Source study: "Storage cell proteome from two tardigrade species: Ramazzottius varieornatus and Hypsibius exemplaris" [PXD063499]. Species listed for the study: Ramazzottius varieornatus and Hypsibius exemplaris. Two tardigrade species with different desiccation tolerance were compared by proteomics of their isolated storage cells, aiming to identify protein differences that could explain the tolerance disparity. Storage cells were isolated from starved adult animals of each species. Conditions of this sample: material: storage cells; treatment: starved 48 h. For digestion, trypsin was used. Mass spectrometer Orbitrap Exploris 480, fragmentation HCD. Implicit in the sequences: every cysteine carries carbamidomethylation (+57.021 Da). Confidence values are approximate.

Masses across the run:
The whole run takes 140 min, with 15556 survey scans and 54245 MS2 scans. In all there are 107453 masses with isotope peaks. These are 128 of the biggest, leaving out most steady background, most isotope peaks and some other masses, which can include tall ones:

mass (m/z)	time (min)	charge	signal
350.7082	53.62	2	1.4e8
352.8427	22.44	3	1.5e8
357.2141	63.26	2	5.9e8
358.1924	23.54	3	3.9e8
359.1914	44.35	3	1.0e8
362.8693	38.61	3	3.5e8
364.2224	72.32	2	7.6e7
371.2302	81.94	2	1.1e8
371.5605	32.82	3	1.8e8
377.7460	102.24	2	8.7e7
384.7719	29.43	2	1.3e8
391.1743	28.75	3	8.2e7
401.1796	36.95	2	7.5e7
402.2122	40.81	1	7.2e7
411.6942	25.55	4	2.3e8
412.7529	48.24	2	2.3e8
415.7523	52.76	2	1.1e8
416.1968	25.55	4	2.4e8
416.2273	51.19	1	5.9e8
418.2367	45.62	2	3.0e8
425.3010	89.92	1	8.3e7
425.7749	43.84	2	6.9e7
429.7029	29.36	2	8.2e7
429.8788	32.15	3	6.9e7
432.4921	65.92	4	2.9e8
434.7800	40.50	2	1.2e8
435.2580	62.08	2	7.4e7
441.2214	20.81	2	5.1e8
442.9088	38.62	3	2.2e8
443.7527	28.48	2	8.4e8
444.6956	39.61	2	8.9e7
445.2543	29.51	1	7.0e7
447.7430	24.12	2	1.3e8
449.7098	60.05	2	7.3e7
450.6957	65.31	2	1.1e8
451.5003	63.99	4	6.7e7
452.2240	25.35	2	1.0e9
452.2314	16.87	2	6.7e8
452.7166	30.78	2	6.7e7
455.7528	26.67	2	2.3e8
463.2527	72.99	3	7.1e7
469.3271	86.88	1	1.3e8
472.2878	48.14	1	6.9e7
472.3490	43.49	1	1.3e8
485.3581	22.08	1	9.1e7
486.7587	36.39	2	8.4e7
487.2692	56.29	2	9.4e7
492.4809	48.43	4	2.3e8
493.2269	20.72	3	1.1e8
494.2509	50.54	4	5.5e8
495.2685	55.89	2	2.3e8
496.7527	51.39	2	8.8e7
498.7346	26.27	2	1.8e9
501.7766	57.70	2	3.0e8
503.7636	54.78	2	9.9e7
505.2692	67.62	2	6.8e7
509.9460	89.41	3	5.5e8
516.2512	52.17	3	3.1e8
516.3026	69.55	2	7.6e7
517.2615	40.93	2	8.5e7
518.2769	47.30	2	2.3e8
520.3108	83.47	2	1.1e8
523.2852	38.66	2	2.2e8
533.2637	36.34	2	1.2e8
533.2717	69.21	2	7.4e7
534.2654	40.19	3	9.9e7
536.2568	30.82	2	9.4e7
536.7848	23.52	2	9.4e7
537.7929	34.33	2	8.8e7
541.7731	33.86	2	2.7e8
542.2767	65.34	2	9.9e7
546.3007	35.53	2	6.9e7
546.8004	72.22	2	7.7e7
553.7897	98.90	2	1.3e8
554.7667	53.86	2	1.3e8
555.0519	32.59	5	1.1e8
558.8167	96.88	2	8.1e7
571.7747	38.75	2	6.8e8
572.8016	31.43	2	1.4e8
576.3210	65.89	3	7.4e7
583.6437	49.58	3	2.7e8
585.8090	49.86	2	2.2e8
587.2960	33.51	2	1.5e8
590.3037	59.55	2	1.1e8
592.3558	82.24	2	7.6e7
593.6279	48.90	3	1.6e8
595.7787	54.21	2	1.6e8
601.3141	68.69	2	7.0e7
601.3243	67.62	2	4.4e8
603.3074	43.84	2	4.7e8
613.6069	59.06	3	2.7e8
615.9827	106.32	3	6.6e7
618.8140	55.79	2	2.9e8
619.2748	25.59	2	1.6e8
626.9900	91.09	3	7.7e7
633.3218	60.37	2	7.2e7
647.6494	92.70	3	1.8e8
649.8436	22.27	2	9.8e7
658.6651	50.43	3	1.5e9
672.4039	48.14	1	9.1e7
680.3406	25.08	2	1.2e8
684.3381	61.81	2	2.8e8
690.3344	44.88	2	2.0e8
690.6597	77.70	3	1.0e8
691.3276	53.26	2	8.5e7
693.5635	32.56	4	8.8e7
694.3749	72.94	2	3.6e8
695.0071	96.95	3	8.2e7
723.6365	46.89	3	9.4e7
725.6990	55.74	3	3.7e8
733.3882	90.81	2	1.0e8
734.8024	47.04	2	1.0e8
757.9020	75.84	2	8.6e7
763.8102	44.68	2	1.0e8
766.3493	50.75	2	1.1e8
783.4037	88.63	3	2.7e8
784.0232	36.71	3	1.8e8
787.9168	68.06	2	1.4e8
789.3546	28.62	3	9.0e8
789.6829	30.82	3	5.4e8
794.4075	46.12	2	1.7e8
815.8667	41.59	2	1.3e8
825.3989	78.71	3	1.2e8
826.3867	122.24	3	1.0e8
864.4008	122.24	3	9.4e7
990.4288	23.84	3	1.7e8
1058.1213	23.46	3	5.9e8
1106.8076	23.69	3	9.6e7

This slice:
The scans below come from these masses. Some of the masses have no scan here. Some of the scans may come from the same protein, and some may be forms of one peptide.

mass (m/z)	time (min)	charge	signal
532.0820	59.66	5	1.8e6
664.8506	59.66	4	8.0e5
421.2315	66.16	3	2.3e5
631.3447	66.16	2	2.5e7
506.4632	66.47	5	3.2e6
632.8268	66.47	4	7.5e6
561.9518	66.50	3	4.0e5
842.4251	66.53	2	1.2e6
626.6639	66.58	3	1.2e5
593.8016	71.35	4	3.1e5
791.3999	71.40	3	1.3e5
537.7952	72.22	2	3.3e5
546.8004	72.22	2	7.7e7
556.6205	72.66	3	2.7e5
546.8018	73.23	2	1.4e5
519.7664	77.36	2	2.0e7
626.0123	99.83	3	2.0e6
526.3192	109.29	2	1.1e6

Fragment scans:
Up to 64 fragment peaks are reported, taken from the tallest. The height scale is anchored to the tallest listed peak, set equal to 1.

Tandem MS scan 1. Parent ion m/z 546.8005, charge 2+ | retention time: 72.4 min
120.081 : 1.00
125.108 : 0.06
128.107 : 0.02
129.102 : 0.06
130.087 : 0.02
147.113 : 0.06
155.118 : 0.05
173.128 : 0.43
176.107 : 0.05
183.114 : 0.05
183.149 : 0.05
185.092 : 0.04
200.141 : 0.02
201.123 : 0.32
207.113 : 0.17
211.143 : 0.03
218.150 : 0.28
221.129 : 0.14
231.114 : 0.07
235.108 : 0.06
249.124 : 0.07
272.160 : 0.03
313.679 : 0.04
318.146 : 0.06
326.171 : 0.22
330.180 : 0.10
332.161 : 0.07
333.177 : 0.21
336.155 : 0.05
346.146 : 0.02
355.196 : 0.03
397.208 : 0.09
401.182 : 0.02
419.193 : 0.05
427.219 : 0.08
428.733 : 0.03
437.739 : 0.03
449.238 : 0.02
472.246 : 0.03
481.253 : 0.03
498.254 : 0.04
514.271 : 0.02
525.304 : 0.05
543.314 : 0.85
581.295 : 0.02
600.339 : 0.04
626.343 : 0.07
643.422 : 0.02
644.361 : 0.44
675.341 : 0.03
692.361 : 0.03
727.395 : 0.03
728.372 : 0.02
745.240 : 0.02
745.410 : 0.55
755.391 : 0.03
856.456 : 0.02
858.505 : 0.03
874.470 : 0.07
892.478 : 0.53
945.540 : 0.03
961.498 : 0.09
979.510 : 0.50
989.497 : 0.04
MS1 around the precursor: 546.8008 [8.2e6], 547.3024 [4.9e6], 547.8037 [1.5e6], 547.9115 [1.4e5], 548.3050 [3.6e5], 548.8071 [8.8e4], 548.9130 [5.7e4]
Labelled peaks: {"120.081": "imm F", "129.102": "y1-H2O", "130.087": "y1-NH3", "147.113": "y1", "173.128": "a2", "183.114": "b2-H2O", "183.149": "int. PI-CO", "200.141": "y2-H2O", "201.123": "b2", "207.113": "int. SF-CO", "211.143": "int. PI", "218.150": "y2", "221.129": "int. FT-CO", "231.114": "int. FT-H2O", "235.108": "int. SF", "249.124": "int. FT", "272.160": "y5^2+", "313.679": "y6-H2O^2+", "318.146": "int. SFT-H2O", "326.171": "int. PID", "330.180": "b3-H2O", "333.177": "y3", "336.155": "int. SFT", "397.208": "int. PIDA", "427.219": "int. TPID", "437.739": "y8-H2O^2+", "449.238": "b4", "481.253": "y9-H2O^2+", "525.304": "y5-H2O", "543.314": "y5", "644.361": "y6", "727.395": "y7-H2O", "745.410": "y7", "874.470": "y8-H2O", "892.478": "y8", "961.498": "y9-H2O", "979.510": "y9"}
Leading candidate: LSFTTPIDAK [0.99]
Source protein: Vitellogenin (RvY_01073-1, A0A1D1UL42)

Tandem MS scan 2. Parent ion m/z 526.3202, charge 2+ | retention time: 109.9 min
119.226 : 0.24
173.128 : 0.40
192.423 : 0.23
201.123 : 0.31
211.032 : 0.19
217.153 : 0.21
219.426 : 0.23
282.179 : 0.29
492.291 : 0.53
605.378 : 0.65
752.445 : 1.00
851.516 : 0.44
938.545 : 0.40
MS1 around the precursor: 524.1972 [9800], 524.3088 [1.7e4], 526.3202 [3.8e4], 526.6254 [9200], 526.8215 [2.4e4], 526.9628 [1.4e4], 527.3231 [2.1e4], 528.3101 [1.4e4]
Labelled peaks: {"173.128": "a2", "201.123": "b2", "282.179": "b3-H2O", "492.291": "y4", "605.378": "y5", "752.445": "y6", "851.516": "y7", "938.545": "y8"}
Leading candidate: LSVFLGFIR [0.99]
Source protein: Vitellogenin (RvY_01073-1, A0A1D1UL42)

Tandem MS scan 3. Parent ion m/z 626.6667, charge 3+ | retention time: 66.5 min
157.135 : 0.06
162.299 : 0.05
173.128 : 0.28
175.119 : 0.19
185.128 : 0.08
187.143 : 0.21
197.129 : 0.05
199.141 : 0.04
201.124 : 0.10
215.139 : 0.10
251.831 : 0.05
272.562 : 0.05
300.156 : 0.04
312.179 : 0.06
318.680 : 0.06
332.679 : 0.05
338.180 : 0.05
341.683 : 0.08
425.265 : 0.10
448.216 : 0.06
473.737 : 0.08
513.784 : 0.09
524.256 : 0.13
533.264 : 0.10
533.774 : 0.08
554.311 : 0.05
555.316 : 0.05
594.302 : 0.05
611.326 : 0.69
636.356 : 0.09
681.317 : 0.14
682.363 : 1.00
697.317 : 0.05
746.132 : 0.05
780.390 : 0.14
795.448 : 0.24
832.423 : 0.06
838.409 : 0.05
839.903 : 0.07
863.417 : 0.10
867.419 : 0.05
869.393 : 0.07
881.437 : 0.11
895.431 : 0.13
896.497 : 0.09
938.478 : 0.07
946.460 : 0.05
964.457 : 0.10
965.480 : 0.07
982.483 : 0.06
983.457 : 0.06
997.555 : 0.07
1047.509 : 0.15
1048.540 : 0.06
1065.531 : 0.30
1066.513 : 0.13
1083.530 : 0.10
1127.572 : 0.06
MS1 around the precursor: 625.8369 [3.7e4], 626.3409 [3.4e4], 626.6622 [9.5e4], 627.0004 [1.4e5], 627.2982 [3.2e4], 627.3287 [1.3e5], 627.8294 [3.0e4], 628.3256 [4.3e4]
Labelled peaks: {"157.135": "int. IA-CO", "173.128": "int. TV-CO", "175.119": "y1", "185.128": "int. IA", "187.143": "a2", "197.129": "b2-H2O", "201.124": "int. TV", "215.139": "b2", "300.156": "int. GEI", "312.179": "y2", "332.679": "y6-H2O^2+", "341.683": "y6^2+", "425.265": "y3", "533.264": "b10-H2O^2+", "594.302": "y5-NH3", "611.326": "y5", "681.317": "b6", "682.363": "y6", "780.390": "b7", "795.448": "y7", "832.423": "y15^2+", "881.437": "b8", "896.497": "y8", "982.483": "b9", "1065.531": "b10-H2O", "1083.530": "b10"}
Leading candidate: ITVDHDVTTTIAGEIHR [0.90]
Source protein: Vitellogenin (RvY_01073-1, A0A1D1UL42)

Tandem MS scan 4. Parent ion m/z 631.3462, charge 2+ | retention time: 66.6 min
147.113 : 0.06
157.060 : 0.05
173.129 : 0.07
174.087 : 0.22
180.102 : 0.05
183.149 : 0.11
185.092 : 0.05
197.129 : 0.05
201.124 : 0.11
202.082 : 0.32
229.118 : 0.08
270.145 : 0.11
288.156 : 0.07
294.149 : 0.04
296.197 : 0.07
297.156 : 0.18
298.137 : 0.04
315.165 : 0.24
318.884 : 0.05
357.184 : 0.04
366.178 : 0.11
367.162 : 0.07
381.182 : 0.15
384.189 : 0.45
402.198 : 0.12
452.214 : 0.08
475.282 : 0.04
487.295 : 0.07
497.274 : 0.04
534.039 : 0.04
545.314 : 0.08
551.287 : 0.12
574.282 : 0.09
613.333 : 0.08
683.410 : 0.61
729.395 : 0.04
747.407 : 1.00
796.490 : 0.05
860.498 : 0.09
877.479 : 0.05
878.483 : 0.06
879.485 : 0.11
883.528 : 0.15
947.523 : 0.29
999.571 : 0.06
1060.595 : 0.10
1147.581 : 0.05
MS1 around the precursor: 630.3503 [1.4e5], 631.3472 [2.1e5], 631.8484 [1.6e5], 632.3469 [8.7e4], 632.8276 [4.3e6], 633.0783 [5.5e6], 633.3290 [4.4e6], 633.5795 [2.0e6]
Labelled peaks: {"147.113": "y1", "173.129": "int. SL-CO", "174.087": "a2", "197.129": "int. PV", "201.124": "int. SL", "202.082": "b2", "270.145": "int. SLS-H2O", "288.156": "int. SLS", "294.149": "y2", "296.197": "int. PVV", "297.156": "b3-H2O", "298.137": "b3-NH3", "315.165": "b3", "381.182": "y3", "384.189": "b4-H2O", "402.198": "b4", "452.214": "y4", "497.274": "b5-H2O", "551.287": "y5", "683.410": "y7-CH4SO", "729.395": "y7-H2O", "747.407": "y7", "796.490": "y8-CH4SO", "860.498": "y8", "883.528": "y9-CH4SO", "947.523": "y9", "1060.595": "y10"}
Leading candidate: NSLSIPVVASM(ox)K [0.99]
Source protein: Vitellogenin (RvY_01073-1, A0A1D1UL42)

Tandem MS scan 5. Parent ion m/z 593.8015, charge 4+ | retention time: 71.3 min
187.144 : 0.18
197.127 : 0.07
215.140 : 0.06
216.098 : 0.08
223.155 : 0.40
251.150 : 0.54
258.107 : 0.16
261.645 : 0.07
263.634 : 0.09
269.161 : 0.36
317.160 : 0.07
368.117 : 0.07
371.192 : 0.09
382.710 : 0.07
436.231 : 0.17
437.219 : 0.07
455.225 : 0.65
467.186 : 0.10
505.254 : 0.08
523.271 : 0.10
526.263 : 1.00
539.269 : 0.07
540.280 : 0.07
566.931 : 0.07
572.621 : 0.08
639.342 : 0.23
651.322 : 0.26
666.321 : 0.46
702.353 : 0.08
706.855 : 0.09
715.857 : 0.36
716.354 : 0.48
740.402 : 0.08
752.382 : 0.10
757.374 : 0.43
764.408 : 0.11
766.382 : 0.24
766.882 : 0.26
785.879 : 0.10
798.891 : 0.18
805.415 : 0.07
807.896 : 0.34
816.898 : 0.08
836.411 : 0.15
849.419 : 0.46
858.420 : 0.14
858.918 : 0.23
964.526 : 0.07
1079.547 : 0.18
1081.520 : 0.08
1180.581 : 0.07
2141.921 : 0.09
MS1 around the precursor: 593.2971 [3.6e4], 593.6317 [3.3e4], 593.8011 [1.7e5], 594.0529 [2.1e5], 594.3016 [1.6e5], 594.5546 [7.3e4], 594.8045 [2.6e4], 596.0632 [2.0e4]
Labelled peaks: {"187.144": "int. IT-CO", "197.127": "int. IT-H2O", "215.140": "int. IT", "216.098": "int. QS", "223.155": "a2", "251.150": "b2", "258.107": "int. AGE", "263.634": "y5^2+", "269.161": "y2", "317.160": "b6-H2O^2+", "371.192": "int. IAGE", "382.710": "b7^2+", "436.231": "b4", "437.219": "y4-H2O", "455.225": "y4", "467.186": "int. VDHD", "505.254": "b5-H2O", "523.271": "b5", "526.263": "y5", "540.280": "b10^2+", "639.342": "y6", "651.322": "b6", "666.321": "b12^2+", "706.855": "b13-H2O^2+", "715.857": "b13^2+", "716.354": "b13^2+ isotope", "740.402": "y7", "757.374": "b14-H2O^2+", "764.408": "b7", "766.382": "b14^2+", "766.882": "b14^2+ isotope", "807.896": "b15-H2O^2+", "816.898": "b15^2+", "858.420": "b16-H2O^2+", "858.918": "b16-NH3^2+", "964.526": "b9", "1079.547": "b10"}
Leading candidate: HIGQSQITVDHDVTTTIAGEIH [0.99]
Source protein: Vitellogenin (RvY_01073-1, A0A1D1UL42)

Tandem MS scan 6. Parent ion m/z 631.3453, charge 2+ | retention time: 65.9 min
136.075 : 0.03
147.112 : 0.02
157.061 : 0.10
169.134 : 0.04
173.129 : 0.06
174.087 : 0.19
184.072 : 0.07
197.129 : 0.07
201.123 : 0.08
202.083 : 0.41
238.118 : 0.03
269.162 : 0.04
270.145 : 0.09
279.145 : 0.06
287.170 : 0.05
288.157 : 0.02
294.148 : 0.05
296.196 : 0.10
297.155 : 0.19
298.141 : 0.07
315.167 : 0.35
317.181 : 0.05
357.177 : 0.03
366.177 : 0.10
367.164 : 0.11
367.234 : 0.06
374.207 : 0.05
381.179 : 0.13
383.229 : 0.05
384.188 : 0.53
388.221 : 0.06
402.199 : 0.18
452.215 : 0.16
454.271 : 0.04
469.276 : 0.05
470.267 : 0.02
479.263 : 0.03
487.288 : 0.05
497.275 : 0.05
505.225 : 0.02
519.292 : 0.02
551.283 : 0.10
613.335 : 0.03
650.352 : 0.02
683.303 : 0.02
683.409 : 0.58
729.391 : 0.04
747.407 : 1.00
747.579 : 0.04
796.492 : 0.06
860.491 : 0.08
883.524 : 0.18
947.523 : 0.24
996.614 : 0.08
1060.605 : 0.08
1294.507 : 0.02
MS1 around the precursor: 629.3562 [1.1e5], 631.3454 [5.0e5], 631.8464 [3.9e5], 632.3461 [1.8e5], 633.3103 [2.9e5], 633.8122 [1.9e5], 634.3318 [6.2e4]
The same precursor as scan 4. Recurring here: that scan's y2, y3, y4, y5, y7, y8, y9 and y10.
Labelled peaks: {"147.112": "y1", "169.134": "int. PV-CO", "173.129": "int. SL-CO", "174.087": "a2", "184.072": "b2-H2O", "197.129": "int. PV", "201.123": "int. SL", "202.083": "b2", "270.145": "int. SLS-H2O", "287.170": "a3", "288.157": "int. SLS", "294.148": "y2", "296.196": "int. PVV", "297.155": "b3-H2O", "298.141": "b3-NH3", "315.167": "b3", "317.181": "y3-CH4SO", "367.234": "int. PVVA", "374.207": "y7^2+", "381.179": "y3", "384.188": "b4-H2O", "388.221": "y4-CH4SO", "402.199": "b4", "452.215": "y4", "487.288": "y5-CH4SO", "497.275": "b5-H2O", "551.283": "y5", "650.352": "y6", "683.409": "y7-CH4SO", "729.391": "y7-H2O", "747.407": "y7", "796.492": "y8-CH4SO", "860.491": "y8", "883.524": "y9-CH4SO", "947.523": "y9", "996.614": "y10-CH4SO", "1060.605": "y10"}
Leading candidate: NSLSIPVVASM(ox)K [0.99]
Source protein: Vitellogenin (RvY_01073-1, A0A1D1UL42)

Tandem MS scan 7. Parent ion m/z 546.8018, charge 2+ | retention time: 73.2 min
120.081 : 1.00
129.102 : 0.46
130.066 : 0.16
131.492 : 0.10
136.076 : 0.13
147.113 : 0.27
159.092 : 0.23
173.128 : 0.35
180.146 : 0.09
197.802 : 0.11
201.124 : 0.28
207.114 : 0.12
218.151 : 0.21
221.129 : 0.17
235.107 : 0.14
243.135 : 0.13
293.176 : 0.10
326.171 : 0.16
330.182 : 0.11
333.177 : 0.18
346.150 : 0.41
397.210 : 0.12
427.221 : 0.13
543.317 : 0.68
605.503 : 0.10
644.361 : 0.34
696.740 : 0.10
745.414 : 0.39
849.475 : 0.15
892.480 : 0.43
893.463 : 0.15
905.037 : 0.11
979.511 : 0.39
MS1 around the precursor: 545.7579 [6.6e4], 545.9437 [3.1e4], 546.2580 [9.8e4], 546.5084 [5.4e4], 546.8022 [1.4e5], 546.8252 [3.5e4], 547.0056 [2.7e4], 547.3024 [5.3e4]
The same precursor as scan 1. Recurring here: scan 1's y1, y2, y3, y5, y6, y7, y8 and y9.
Labelled peaks: {"120.081": "imm F", "129.102": "y1-H2O", "147.113": "y1", "173.128": "a2", "201.124": "b2", "207.114": "int. SF-CO", "218.151": "y2", "235.107": "int. SF", "326.171": "int. PID", "330.182": "b3-H2O", "333.177": "y3", "397.210": "int. PIDA", "427.221": "int. TPID", "543.317": "y5", "644.361": "y6", "745.414": "y7", "892.480": "y8", "979.511": "y9"}
Leading candidate: LSFTTPIDAK [0.99]
Source protein: Vitellogenin (RvY_01073-1, A0A1D1UL42)

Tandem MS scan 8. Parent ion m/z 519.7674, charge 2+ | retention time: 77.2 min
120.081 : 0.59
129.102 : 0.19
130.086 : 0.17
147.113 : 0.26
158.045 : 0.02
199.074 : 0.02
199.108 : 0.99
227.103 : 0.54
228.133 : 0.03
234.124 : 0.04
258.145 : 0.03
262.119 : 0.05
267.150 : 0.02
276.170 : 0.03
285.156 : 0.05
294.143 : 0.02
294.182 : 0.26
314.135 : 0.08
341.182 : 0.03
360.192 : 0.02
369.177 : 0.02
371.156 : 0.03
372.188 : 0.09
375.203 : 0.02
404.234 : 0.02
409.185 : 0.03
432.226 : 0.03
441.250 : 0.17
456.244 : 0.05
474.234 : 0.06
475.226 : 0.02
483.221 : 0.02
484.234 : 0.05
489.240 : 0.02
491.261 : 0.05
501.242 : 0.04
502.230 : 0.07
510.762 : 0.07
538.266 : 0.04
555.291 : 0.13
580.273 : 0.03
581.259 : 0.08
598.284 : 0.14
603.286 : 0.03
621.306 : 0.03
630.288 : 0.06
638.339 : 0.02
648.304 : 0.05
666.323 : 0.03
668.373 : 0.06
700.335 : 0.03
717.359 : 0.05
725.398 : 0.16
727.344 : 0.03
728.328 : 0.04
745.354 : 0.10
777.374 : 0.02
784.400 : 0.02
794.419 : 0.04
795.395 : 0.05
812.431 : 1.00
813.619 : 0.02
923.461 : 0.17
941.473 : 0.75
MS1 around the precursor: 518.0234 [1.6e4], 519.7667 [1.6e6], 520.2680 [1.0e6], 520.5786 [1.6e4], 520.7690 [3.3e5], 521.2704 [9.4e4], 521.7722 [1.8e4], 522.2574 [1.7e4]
Labelled peaks: {"120.081": "imm F", "129.102": "y1-H2O", "130.086": "y1-NH3", "147.113": "y1", "199.108": "a2", "227.103": "b2", "228.133": "int. LN", "234.124": "int. NF-CO", "258.145": "int. SGL", "262.119": "int. NF", "276.170": "y2-H2O", "285.156": "int. GLN", "294.182": "y2", "314.135": "b3", "371.156": "b4", "372.188": "int. SGLN", "375.203": "int. LNF", "409.185": "int. NFF", "432.226": "int. GLNF", "441.250": "y3", "510.762": "precursor-H2O^2+", "538.266": "y4-NH3", "555.291": "y4", "580.273": "b6-H2O", "581.259": "b6-NH3", "598.284": "b6", "668.373": "y5", "717.359": "a7", "725.398": "y6", "727.344": "b7-H2O", "728.328": "b7-NH3", "745.354": "b7", "794.419": "y7-H2O", "812.431": "y7", "923.461": "y8-H2O", "941.473": "y8"}
Leading candidate: PESGLNFFK [0.99]
Source protein: Vitellogenin (RvY_01073-1, A0A1D1UL42)

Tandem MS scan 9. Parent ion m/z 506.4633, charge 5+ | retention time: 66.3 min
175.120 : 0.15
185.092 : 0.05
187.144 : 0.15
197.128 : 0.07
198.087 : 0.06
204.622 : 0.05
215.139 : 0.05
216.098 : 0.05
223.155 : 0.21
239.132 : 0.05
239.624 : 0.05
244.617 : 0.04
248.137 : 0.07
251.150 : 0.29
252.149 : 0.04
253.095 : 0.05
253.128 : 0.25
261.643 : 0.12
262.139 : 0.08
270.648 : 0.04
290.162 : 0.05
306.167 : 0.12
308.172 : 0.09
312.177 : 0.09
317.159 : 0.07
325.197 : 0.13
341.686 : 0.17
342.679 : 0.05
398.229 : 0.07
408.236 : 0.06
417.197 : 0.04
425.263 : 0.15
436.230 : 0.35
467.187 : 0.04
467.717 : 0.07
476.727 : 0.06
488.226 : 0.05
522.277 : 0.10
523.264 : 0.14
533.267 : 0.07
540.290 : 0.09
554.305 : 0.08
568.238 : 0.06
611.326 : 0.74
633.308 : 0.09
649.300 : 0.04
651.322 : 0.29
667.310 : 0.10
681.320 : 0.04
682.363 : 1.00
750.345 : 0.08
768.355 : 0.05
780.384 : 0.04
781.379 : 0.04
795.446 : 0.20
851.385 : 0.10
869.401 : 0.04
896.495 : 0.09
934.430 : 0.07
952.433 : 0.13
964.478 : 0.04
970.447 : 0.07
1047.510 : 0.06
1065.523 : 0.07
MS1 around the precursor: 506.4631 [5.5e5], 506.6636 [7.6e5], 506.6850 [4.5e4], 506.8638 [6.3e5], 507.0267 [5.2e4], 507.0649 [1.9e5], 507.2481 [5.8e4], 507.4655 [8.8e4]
Relative to scan 5, this peptide measures about 156.10 Da heavier. Shared peaks include scan 5's b2, b4, b5 and b6. Shifted by that mass, divided by the ion's charge: that scan's y2 to 425.263 (y3 here), y4 to 611.326 (y5 here), y5 to 682.363 (y6 here), y5^2+ to 341.686 (y6^2+ here), y6 to 795.446 (y7 here).
Labelled peaks: {"175.120": "y1", "187.144": "int. IT-CO", "197.128": "int. IT-H2O", "198.087": "int. QS-H2O", "204.622": "y3-NH3^2+", "215.139": "int. IT", "216.098": "int. QS", "223.155": "a2", "251.150": "b2", "253.095": "int. DH", "253.128": "b5-H2O^2+", "290.162": "b3-H2O", "306.167": "y5^2+", "308.172": "b3", "312.177": "y2", "317.159": "b6-H2O^2+", "341.686": "y6^2+", "398.229": "y7^2+", "408.236": "y3-NH3", "417.197": "int. DVTT", "425.263": "y3", "436.230": "b4", "467.187": "int. VDHD", "523.264": "b5", "554.305": "y4", "611.326": "y5", "633.308": "b6-H2O", "651.322": "b6", "682.363": "y6", "795.446": "y7", "896.495": "y8"}
Leading candidate: HIGQSQITVDHDVTTTIAGEIHR [0.99]
Source protein: Vitellogenin (RvY_01073-1, A0A1D1UL42)

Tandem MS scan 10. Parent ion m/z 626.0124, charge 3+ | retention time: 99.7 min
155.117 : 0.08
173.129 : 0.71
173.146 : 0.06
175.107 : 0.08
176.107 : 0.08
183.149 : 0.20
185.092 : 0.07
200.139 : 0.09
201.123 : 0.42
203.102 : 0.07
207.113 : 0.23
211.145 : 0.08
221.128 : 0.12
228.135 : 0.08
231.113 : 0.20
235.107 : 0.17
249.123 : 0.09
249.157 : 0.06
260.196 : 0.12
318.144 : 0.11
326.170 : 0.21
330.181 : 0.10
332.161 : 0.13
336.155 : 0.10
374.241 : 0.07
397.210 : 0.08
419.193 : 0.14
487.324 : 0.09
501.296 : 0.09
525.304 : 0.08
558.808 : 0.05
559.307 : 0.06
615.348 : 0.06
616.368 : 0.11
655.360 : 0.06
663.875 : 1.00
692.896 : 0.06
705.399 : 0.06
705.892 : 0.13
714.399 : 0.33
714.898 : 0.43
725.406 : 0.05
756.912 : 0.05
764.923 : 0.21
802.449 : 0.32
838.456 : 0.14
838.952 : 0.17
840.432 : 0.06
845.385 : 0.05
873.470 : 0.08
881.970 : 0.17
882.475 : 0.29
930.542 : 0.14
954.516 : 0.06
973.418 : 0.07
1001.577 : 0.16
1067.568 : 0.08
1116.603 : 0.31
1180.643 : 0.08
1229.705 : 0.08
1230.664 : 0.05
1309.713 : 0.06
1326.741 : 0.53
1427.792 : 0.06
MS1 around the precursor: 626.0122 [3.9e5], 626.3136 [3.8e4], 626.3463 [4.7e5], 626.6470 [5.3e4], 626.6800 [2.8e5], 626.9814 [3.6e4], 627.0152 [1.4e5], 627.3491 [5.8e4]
Relative to scan 7, the neutral mass is about 783.43 Da heavier. Recurring here: that scan's b2. Shifted by that mass: scan 7's y1 to 930.542 (y7 here), y2 to 1001.577 (y8 here), y3 to 1116.603 (y9 here), y5 to 1326.741 (y11 here), y6 to 1427.792 (y12 here).
Labelled peaks: {"173.129": "a2", "175.107": "int. TT-CO", "183.149": "int. PI-CO", "185.092": "int. TT-H2O", "200.139": "int. AK", "201.123": "b2", "203.102": "int. TT", "207.113": "int. SF-CO", "211.145": "int. PI", "221.128": "int. FT-CO", "228.135": "int. LN", "231.113": "int. FT-H2O", "235.107": "int. SF", "249.123": "int. FT", "260.196": "y2", "318.144": "int. SFT-H2O", "326.170": "int. PID", "330.181": "b3-H2O", "336.155": "int. SFT", "374.241": "y3", "397.210": "int. PIDA", "487.324": "y4", "501.296": "y8^2+", "525.304": "int. PIDAK", "558.808": "y9^2+", "559.307": "y14^3+", "615.348": "y10^2+", "616.368": "y5", "655.360": "y11-NH3^2+", "663.875": "y11^2+", "705.399": "y12-H2O^2+", "705.892": "y12-NH3^2+", "714.399": "y12^2+", "714.898": "y12^2+ isotope", "764.923": "y13^2+", "802.449": "y6", "838.456": "y14^2+", "838.952": "y14^2+ isotope", "881.970": "y15^2+", "882.475": "y15^2+ isotope", "930.542": "y7", "1001.577": "y8", "1116.603": "y9", "1309.713": "y11-NH3", "1326.741": "y11", "1427.792": "y12"}
Leading candidate: LSFTTPIDAKWELNIK [0.99]
Source protein: Vitellogenin (RvY_01073-1, A0A1D1UL42)

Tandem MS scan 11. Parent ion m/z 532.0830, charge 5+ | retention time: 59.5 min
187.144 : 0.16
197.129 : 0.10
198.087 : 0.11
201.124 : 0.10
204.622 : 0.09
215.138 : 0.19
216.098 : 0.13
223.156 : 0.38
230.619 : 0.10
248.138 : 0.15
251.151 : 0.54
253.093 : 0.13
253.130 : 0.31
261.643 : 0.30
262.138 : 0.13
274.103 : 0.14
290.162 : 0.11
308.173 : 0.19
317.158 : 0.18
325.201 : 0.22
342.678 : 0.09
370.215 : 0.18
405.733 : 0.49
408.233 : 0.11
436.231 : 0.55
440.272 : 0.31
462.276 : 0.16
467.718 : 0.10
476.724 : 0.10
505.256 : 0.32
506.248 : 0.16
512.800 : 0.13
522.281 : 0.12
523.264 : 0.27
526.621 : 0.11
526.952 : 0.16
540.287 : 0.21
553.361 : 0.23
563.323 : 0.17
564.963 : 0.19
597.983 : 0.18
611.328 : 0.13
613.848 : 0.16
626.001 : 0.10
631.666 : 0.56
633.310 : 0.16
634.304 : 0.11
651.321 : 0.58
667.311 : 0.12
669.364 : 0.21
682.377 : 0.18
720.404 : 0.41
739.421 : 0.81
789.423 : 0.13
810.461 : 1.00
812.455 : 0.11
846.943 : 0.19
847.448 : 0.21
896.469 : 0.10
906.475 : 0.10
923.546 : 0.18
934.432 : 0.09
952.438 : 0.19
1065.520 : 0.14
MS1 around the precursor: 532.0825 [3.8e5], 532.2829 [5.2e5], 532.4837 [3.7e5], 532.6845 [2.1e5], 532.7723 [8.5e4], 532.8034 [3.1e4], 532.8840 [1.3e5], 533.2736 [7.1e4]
Relative to scan 9, this peptide measures about 128.10 Da heavier. Shared peaks include that scan's b2, b3, b4, b5 and b6. Shifted by that mass, divided by the ion's charge: that scan's y2 to 440.272 (y3 here), y3 to 553.361 (y4 here), y5 to 739.421 (y6 here), y5^2+ to 370.215 (y6^2+ here), y6 to 810.461 (y7 here).
Labelled peaks: {"187.144": "int. IT-CO", "197.129": "int. IT-H2O", "198.087": "int. QS-H2O", "201.124": "int. TV", "215.138": "int. IT", "216.098": "int. QS", "223.156": "a2", "251.151": "b2", "253.093": "int. DH", "253.130": "b5-H2O^2+", "262.138": "b5^2+", "290.162": "b3-H2O", "308.173": "b3", "317.158": "b6-H2O^2+", "370.215": "y6^2+", "405.733": "y7^2+", "408.233": "a4", "436.231": "b4", "440.272": "y3", "462.276": "y8^2+", "505.256": "b5-H2O", "512.800": "y9^2+", "523.264": "b5", "526.621": "y14^3+", "526.952": "y14^3+ isotope", "540.287": "b10^2+", "553.361": "y4", "563.323": "y10^2+", "564.963": "y15^3+", "597.983": "y16^3+", "613.848": "y11^2+", "631.666": "y17^3+", "633.310": "b6-H2O", "634.304": "b6-NH3", "651.321": "b6", "669.364": "y18^3+", "739.421": "y6", "789.423": "y14^2+", "810.461": "y7", "846.943": "y15^2+", "847.448": "b8-H2O", "896.469": "y16^2+", "923.546": "y8"}
Leading candidate: HIGQSQITVDHDVTTTIAGEIHRK [0.99]
Source protein: Vitellogenin (RvY_01073-1, A0A1D1UL42)

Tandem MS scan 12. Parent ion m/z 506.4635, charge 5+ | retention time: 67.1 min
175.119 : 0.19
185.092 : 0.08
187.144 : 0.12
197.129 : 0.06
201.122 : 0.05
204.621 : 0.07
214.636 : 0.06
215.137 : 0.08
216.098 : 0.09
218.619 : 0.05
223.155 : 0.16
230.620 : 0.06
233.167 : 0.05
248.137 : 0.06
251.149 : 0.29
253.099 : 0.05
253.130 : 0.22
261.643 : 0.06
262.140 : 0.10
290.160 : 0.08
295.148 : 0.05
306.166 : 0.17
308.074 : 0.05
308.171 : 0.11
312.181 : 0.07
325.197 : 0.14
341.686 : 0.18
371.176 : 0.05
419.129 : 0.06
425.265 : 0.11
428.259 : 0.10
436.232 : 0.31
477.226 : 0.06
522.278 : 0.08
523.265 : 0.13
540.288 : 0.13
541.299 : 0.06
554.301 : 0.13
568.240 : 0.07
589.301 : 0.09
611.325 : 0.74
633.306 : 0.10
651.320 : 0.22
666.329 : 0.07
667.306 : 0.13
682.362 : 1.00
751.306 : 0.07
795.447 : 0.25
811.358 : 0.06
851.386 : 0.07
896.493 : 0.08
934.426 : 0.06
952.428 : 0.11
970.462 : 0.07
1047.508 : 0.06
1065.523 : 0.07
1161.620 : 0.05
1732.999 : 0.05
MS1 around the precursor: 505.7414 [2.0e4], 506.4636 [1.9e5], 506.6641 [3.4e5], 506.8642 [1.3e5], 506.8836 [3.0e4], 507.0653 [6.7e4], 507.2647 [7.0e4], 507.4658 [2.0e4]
Same precursor as scan 9. The peaks in common include scan 9's y3, y4, y5, y5^2+, y6, y6^2+, y7 and y8.
Labelled peaks: {"175.119": "y1", "187.144": "int. IT-CO", "197.129": "int. IT-H2O", "201.122": "int. TV", "204.621": "y3-NH3^2+", "215.137": "int. IT", "216.098": "int. QS", "218.619": "b4^2+", "223.155": "a2", "251.149": "b2", "253.130": "b5-H2O^2+", "290.160": "b3-H2O", "295.148": "y2-NH3", "306.166": "y5^2+", "308.171": "b3", "312.181": "y2", "341.686": "y6^2+", "425.265": "y3", "436.232": "b4", "523.265": "b5", "540.288": "b10^2+", "554.301": "y4", "611.325": "y5", "633.306": "b6-H2O", "651.320": "b6", "666.329": "b12^2+", "682.362": "y6", "795.447": "y7", "896.493": "y8"}
Leading candidate: HIGQSQITVDHDVTTTIAGEIHR [0.99]
Source protein: Vitellogenin (RvY_01073-1, A0A1D1UL42)

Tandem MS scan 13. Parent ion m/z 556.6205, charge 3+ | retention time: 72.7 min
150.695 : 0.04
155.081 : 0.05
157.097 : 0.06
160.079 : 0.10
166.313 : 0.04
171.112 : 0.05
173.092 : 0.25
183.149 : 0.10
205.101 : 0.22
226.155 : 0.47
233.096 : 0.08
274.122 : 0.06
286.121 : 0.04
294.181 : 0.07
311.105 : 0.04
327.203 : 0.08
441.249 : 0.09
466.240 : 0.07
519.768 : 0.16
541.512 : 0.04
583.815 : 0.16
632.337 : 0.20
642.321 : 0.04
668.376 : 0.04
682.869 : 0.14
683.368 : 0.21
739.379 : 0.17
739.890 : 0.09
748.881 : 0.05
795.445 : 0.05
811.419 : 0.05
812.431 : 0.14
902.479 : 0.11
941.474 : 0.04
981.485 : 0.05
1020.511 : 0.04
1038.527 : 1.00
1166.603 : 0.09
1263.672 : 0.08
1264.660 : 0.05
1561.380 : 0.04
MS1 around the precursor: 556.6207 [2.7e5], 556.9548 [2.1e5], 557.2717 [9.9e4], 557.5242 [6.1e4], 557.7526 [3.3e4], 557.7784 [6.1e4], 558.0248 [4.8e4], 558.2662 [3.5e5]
Compared with scan 8, the neutral mass is about 629.32 Da heavier. Recurring here: scan 8's y2, y3, y5, y7 and y8.
Labelled peaks: {"155.081": "b2-H2O", "171.112": "int. GL", "173.092": "b2", "205.101": "int. TM-CO", "226.155": "int. PK", "233.096": "int. TM", "286.121": "b3-H2O", "294.181": "y2", "327.203": "int. TPK", "441.249": "y3", "519.768": "y9^2+", "583.815": "y10^2+", "632.337": "y11^2+", "668.376": "y5", "682.869": "y12^2+", "683.368": "y12^2+ isotope", "739.379": "y13-H2O^2+", "812.431": "y7", "941.474": "y8", "1020.511": "y9-H2O", "1038.527": "y9", "1263.672": "y11"}
Leading candidate: ATMTPKPESGLNFFK [0.99]
Source protein: Vitellogenin (RvY_01073-1, A0A1D1UL42)

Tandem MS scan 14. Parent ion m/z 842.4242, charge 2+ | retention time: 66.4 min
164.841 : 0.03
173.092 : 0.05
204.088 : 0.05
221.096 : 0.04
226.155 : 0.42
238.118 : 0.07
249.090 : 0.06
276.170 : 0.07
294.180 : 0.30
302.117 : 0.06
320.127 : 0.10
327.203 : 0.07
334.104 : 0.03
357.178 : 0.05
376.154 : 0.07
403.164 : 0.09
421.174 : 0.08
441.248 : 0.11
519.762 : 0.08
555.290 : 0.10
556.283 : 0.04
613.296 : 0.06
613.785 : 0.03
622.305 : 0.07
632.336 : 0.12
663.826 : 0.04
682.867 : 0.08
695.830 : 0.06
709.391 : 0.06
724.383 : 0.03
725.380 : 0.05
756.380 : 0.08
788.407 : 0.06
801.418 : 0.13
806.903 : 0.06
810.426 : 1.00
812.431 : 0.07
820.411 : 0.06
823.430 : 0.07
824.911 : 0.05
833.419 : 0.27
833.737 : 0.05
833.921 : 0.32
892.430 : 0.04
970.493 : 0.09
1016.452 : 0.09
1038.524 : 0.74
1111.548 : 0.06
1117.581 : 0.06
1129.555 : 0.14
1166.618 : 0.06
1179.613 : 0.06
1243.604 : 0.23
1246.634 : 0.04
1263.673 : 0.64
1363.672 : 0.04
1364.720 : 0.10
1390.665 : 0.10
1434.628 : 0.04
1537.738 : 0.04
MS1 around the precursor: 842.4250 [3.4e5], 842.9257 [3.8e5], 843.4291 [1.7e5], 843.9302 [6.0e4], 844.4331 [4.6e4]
Relative to scan 13, the neutral mass is about 15.99 Da heavier. The peaks in common include scan 13's y2, y3, y7, y9, y9^2+, y11, y11^2+ and y12^2+.
Labelled peaks: {"173.092": "b2", "221.096": "int. TM(ox)-CO", "226.155": "int. PK", "249.090": "int. TM(ox)", "276.170": "y2-H2O", "294.180": "y2", "302.117": "b3-H2O", "320.127": "b3", "327.203": "int. TPK", "357.178": "b4-CH4SO", "403.164": "b4-H2O", "421.174": "b4", "441.248": "y3", "519.762": "y9^2+", "555.290": "y4", "556.283": "b11-H2O^2+", "613.296": "b12-H2O^2+", "613.785": "b12-NH3^2+", "622.305": "b12^2+", "632.336": "y11^2+", "682.867": "y12^2+", "695.830": "b13^2+", "724.383": "y13-CH4SO^2+", "756.380": "y13^2+", "806.903": "y14^2+", "810.426": "precursor-CH4SO^2+", "812.431": "y7", "833.419": "precursor-H2O^2+", "833.921": "precursor-H2O^2+ isotope", "1038.524": "y9", "1111.548": "b11-H2O", "1129.555": "b11", "1166.618": "y10", "1243.604": "b12", "1246.634": "y11-NH3", "1263.673": "y11", "1364.720": "y12", "1390.665": "b13", "1537.738": "b14"}
Leading candidate: ATM(ox)TPKPESGLNFFK [0.99]
Source protein: Vitellogenin (RvY_01073-1, A0A1D1UL42)

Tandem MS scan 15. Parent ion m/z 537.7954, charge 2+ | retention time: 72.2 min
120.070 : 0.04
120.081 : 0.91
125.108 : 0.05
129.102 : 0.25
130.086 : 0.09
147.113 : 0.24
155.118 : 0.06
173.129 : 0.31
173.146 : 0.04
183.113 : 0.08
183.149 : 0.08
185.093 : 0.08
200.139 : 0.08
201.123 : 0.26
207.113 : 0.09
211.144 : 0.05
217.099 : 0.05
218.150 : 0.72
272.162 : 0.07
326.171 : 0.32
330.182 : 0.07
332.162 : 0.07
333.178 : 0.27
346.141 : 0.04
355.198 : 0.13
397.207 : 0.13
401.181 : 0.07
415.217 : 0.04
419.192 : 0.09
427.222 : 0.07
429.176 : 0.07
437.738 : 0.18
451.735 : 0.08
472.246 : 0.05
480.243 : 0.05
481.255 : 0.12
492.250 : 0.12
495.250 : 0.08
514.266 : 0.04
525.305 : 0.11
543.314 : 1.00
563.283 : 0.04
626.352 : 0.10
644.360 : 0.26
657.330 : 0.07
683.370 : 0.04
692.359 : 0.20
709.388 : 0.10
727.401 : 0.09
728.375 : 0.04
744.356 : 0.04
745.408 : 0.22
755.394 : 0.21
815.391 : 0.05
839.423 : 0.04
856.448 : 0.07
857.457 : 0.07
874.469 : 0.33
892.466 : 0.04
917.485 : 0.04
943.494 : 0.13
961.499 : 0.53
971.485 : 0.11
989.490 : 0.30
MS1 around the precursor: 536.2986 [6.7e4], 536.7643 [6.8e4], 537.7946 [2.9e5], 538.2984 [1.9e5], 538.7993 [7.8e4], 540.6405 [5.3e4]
Relative to scan 1, the neutral mass is about 18.01 Da lighter. Recurring here: scan 1's b2, y1, y2, y3, y5, y5^2+ and y6. Shifted by that mass: scan 1's y7 to 727.401, y8 to 874.469, y9 to 961.499.
Labelled peaks: {"120.081": "imm F", "129.102": "y1-H2O", "130.086": "y1-NH3", "147.113": "y1", "173.129": "a2", "183.113": "b2-H2O", "183.149": "int. PI-CO", "185.093": "int. T(-h2o)T", "200.139": "y2-H2O", "201.123": "b2", "211.144": "int. PI", "218.150": "y2", "272.162": "y5^2+", "326.171": "int. PID", "330.182": "b3-H2O", "332.162": "int. FT(-h2o)T", "333.178": "y3", "355.198": "y7-H2O^2+", "397.207": "int. PIDA", "419.192": "int. SFT(-h2o)T", "427.222": "int. TPID", "437.738": "y8^2+", "472.246": "y9-H2O^2+", "481.255": "y9^2+", "514.266": "b5-H2O", "525.305": "y5-H2O", "543.314": "y5", "626.352": "y6-H2O", "644.360": "y6", "709.388": "y7-H2O", "727.401": "y7", "839.423": "b8-H2O", "856.448": "y8-H2O", "874.469": "y8", "943.494": "y9-H2O", "961.499": "y9"}
Leading candidate: LSFT(-h2o)TPIDAK [0.80]; or LSFTT(-h2o)PIDAK [0.05]
Source protein: Vitellogenin (RvY_01073-1, A0A1D1UL42)

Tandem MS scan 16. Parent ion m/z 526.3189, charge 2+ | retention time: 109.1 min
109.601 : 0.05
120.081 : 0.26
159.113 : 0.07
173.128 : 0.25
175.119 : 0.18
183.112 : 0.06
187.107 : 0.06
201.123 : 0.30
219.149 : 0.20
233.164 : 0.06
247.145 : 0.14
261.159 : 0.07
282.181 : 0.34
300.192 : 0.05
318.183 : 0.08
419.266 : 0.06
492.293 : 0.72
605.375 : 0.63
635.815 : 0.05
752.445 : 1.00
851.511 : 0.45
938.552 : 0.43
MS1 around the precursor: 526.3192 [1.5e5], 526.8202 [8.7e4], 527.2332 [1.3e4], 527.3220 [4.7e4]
The same precursor as scan 2. Shared peaks include that scan's b2, y4, y5, y6, y7 and y8.
Labelled peaks: {"120.081": "imm F", "159.113": "int. SV-CO", "173.128": "a2", "175.119": "y1", "183.112": "b2-H2O", "187.107": "int. SV", "201.123": "b2", "219.149": "int. VF-CO", "233.164": "int. FL-CO", "247.145": "int. VF", "261.159": "int. FL", "282.181": "b3-H2O", "300.192": "b3", "318.183": "int. FLG", "492.293": "y4", "605.375": "y5", "752.445": "y6", "851.511": "y7", "938.552": "y8"}
Leading candidate: LSVFLGFIR [0.99]
Source protein: Vitellogenin (RvY_01073-1, A0A1D1UL42)

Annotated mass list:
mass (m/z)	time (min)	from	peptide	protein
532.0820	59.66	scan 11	HIGQSQITVDHDVTTTIAGEIHRK	Vitellogenin (A0A1D1UL42)
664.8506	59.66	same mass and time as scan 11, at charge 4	HIGQSQITVDHDVTTTIAGEIHRK	Vitellogenin (A0A1D1UL42)
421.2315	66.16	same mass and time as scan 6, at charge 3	NSLSIPVVASM(ox)K	Vitellogenin (A0A1D1UL42)
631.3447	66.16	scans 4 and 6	NSLSIPVVASM(ox)K	Vitellogenin (A0A1D1UL42)
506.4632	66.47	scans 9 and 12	HIGQSQITVDHDVTTTIAGEIHR	Vitellogenin (A0A1D1UL42)
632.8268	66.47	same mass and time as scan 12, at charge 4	HIGQSQITVDHDVTTTIAGEIHR	Vitellogenin (A0A1D1UL42)
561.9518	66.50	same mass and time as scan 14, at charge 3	ATM(ox)TPKPESGLNFFK	Vitellogenin (A0A1D1UL42)
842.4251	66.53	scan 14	ATM(ox)TPKPESGLNFFK	Vitellogenin (A0A1D1UL42)
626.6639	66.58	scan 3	ITVDHDVTTTIAGEIHR	Vitellogenin (A0A1D1UL42)
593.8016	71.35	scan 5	HIGQSQITVDHDVTTTIAGEIH	Vitellogenin (A0A1D1UL42)
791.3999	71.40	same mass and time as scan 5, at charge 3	HIGQSQITVDHDVTTTIAGEIH	Vitellogenin (A0A1D1UL42)
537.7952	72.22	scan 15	LSFT(-h2o)TPIDAK (site uncertain)	Vitellogenin (A0A1D1UL42)
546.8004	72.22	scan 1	LSFTTPIDAK	Vitellogenin (A0A1D1UL42)
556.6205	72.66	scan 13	ATMTPKPESGLNFFK	Vitellogenin (A0A1D1UL42)
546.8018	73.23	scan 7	LSFTTPIDAK	Vitellogenin (A0A1D1UL42)
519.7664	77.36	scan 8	PESGLNFFK	Vitellogenin (A0A1D1UL42)
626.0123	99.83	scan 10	LSFTTPIDAKWELNIK	Vitellogenin (A0A1D1UL42)
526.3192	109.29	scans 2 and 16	LSVFLGFIR	Vitellogenin (A0A1D1UL42)

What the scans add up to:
- Scans 1, 2, 3, 4, 5, 6, 7, 8, 9, 10, 11, 12, 13, 14, 15 and 16: 10 peptides of Vitellogenin (RvY_01073-1, A0A1D1UL42). These scans cover residues 971-982, 987-1034 and 1043-1058 of its 1785 residues.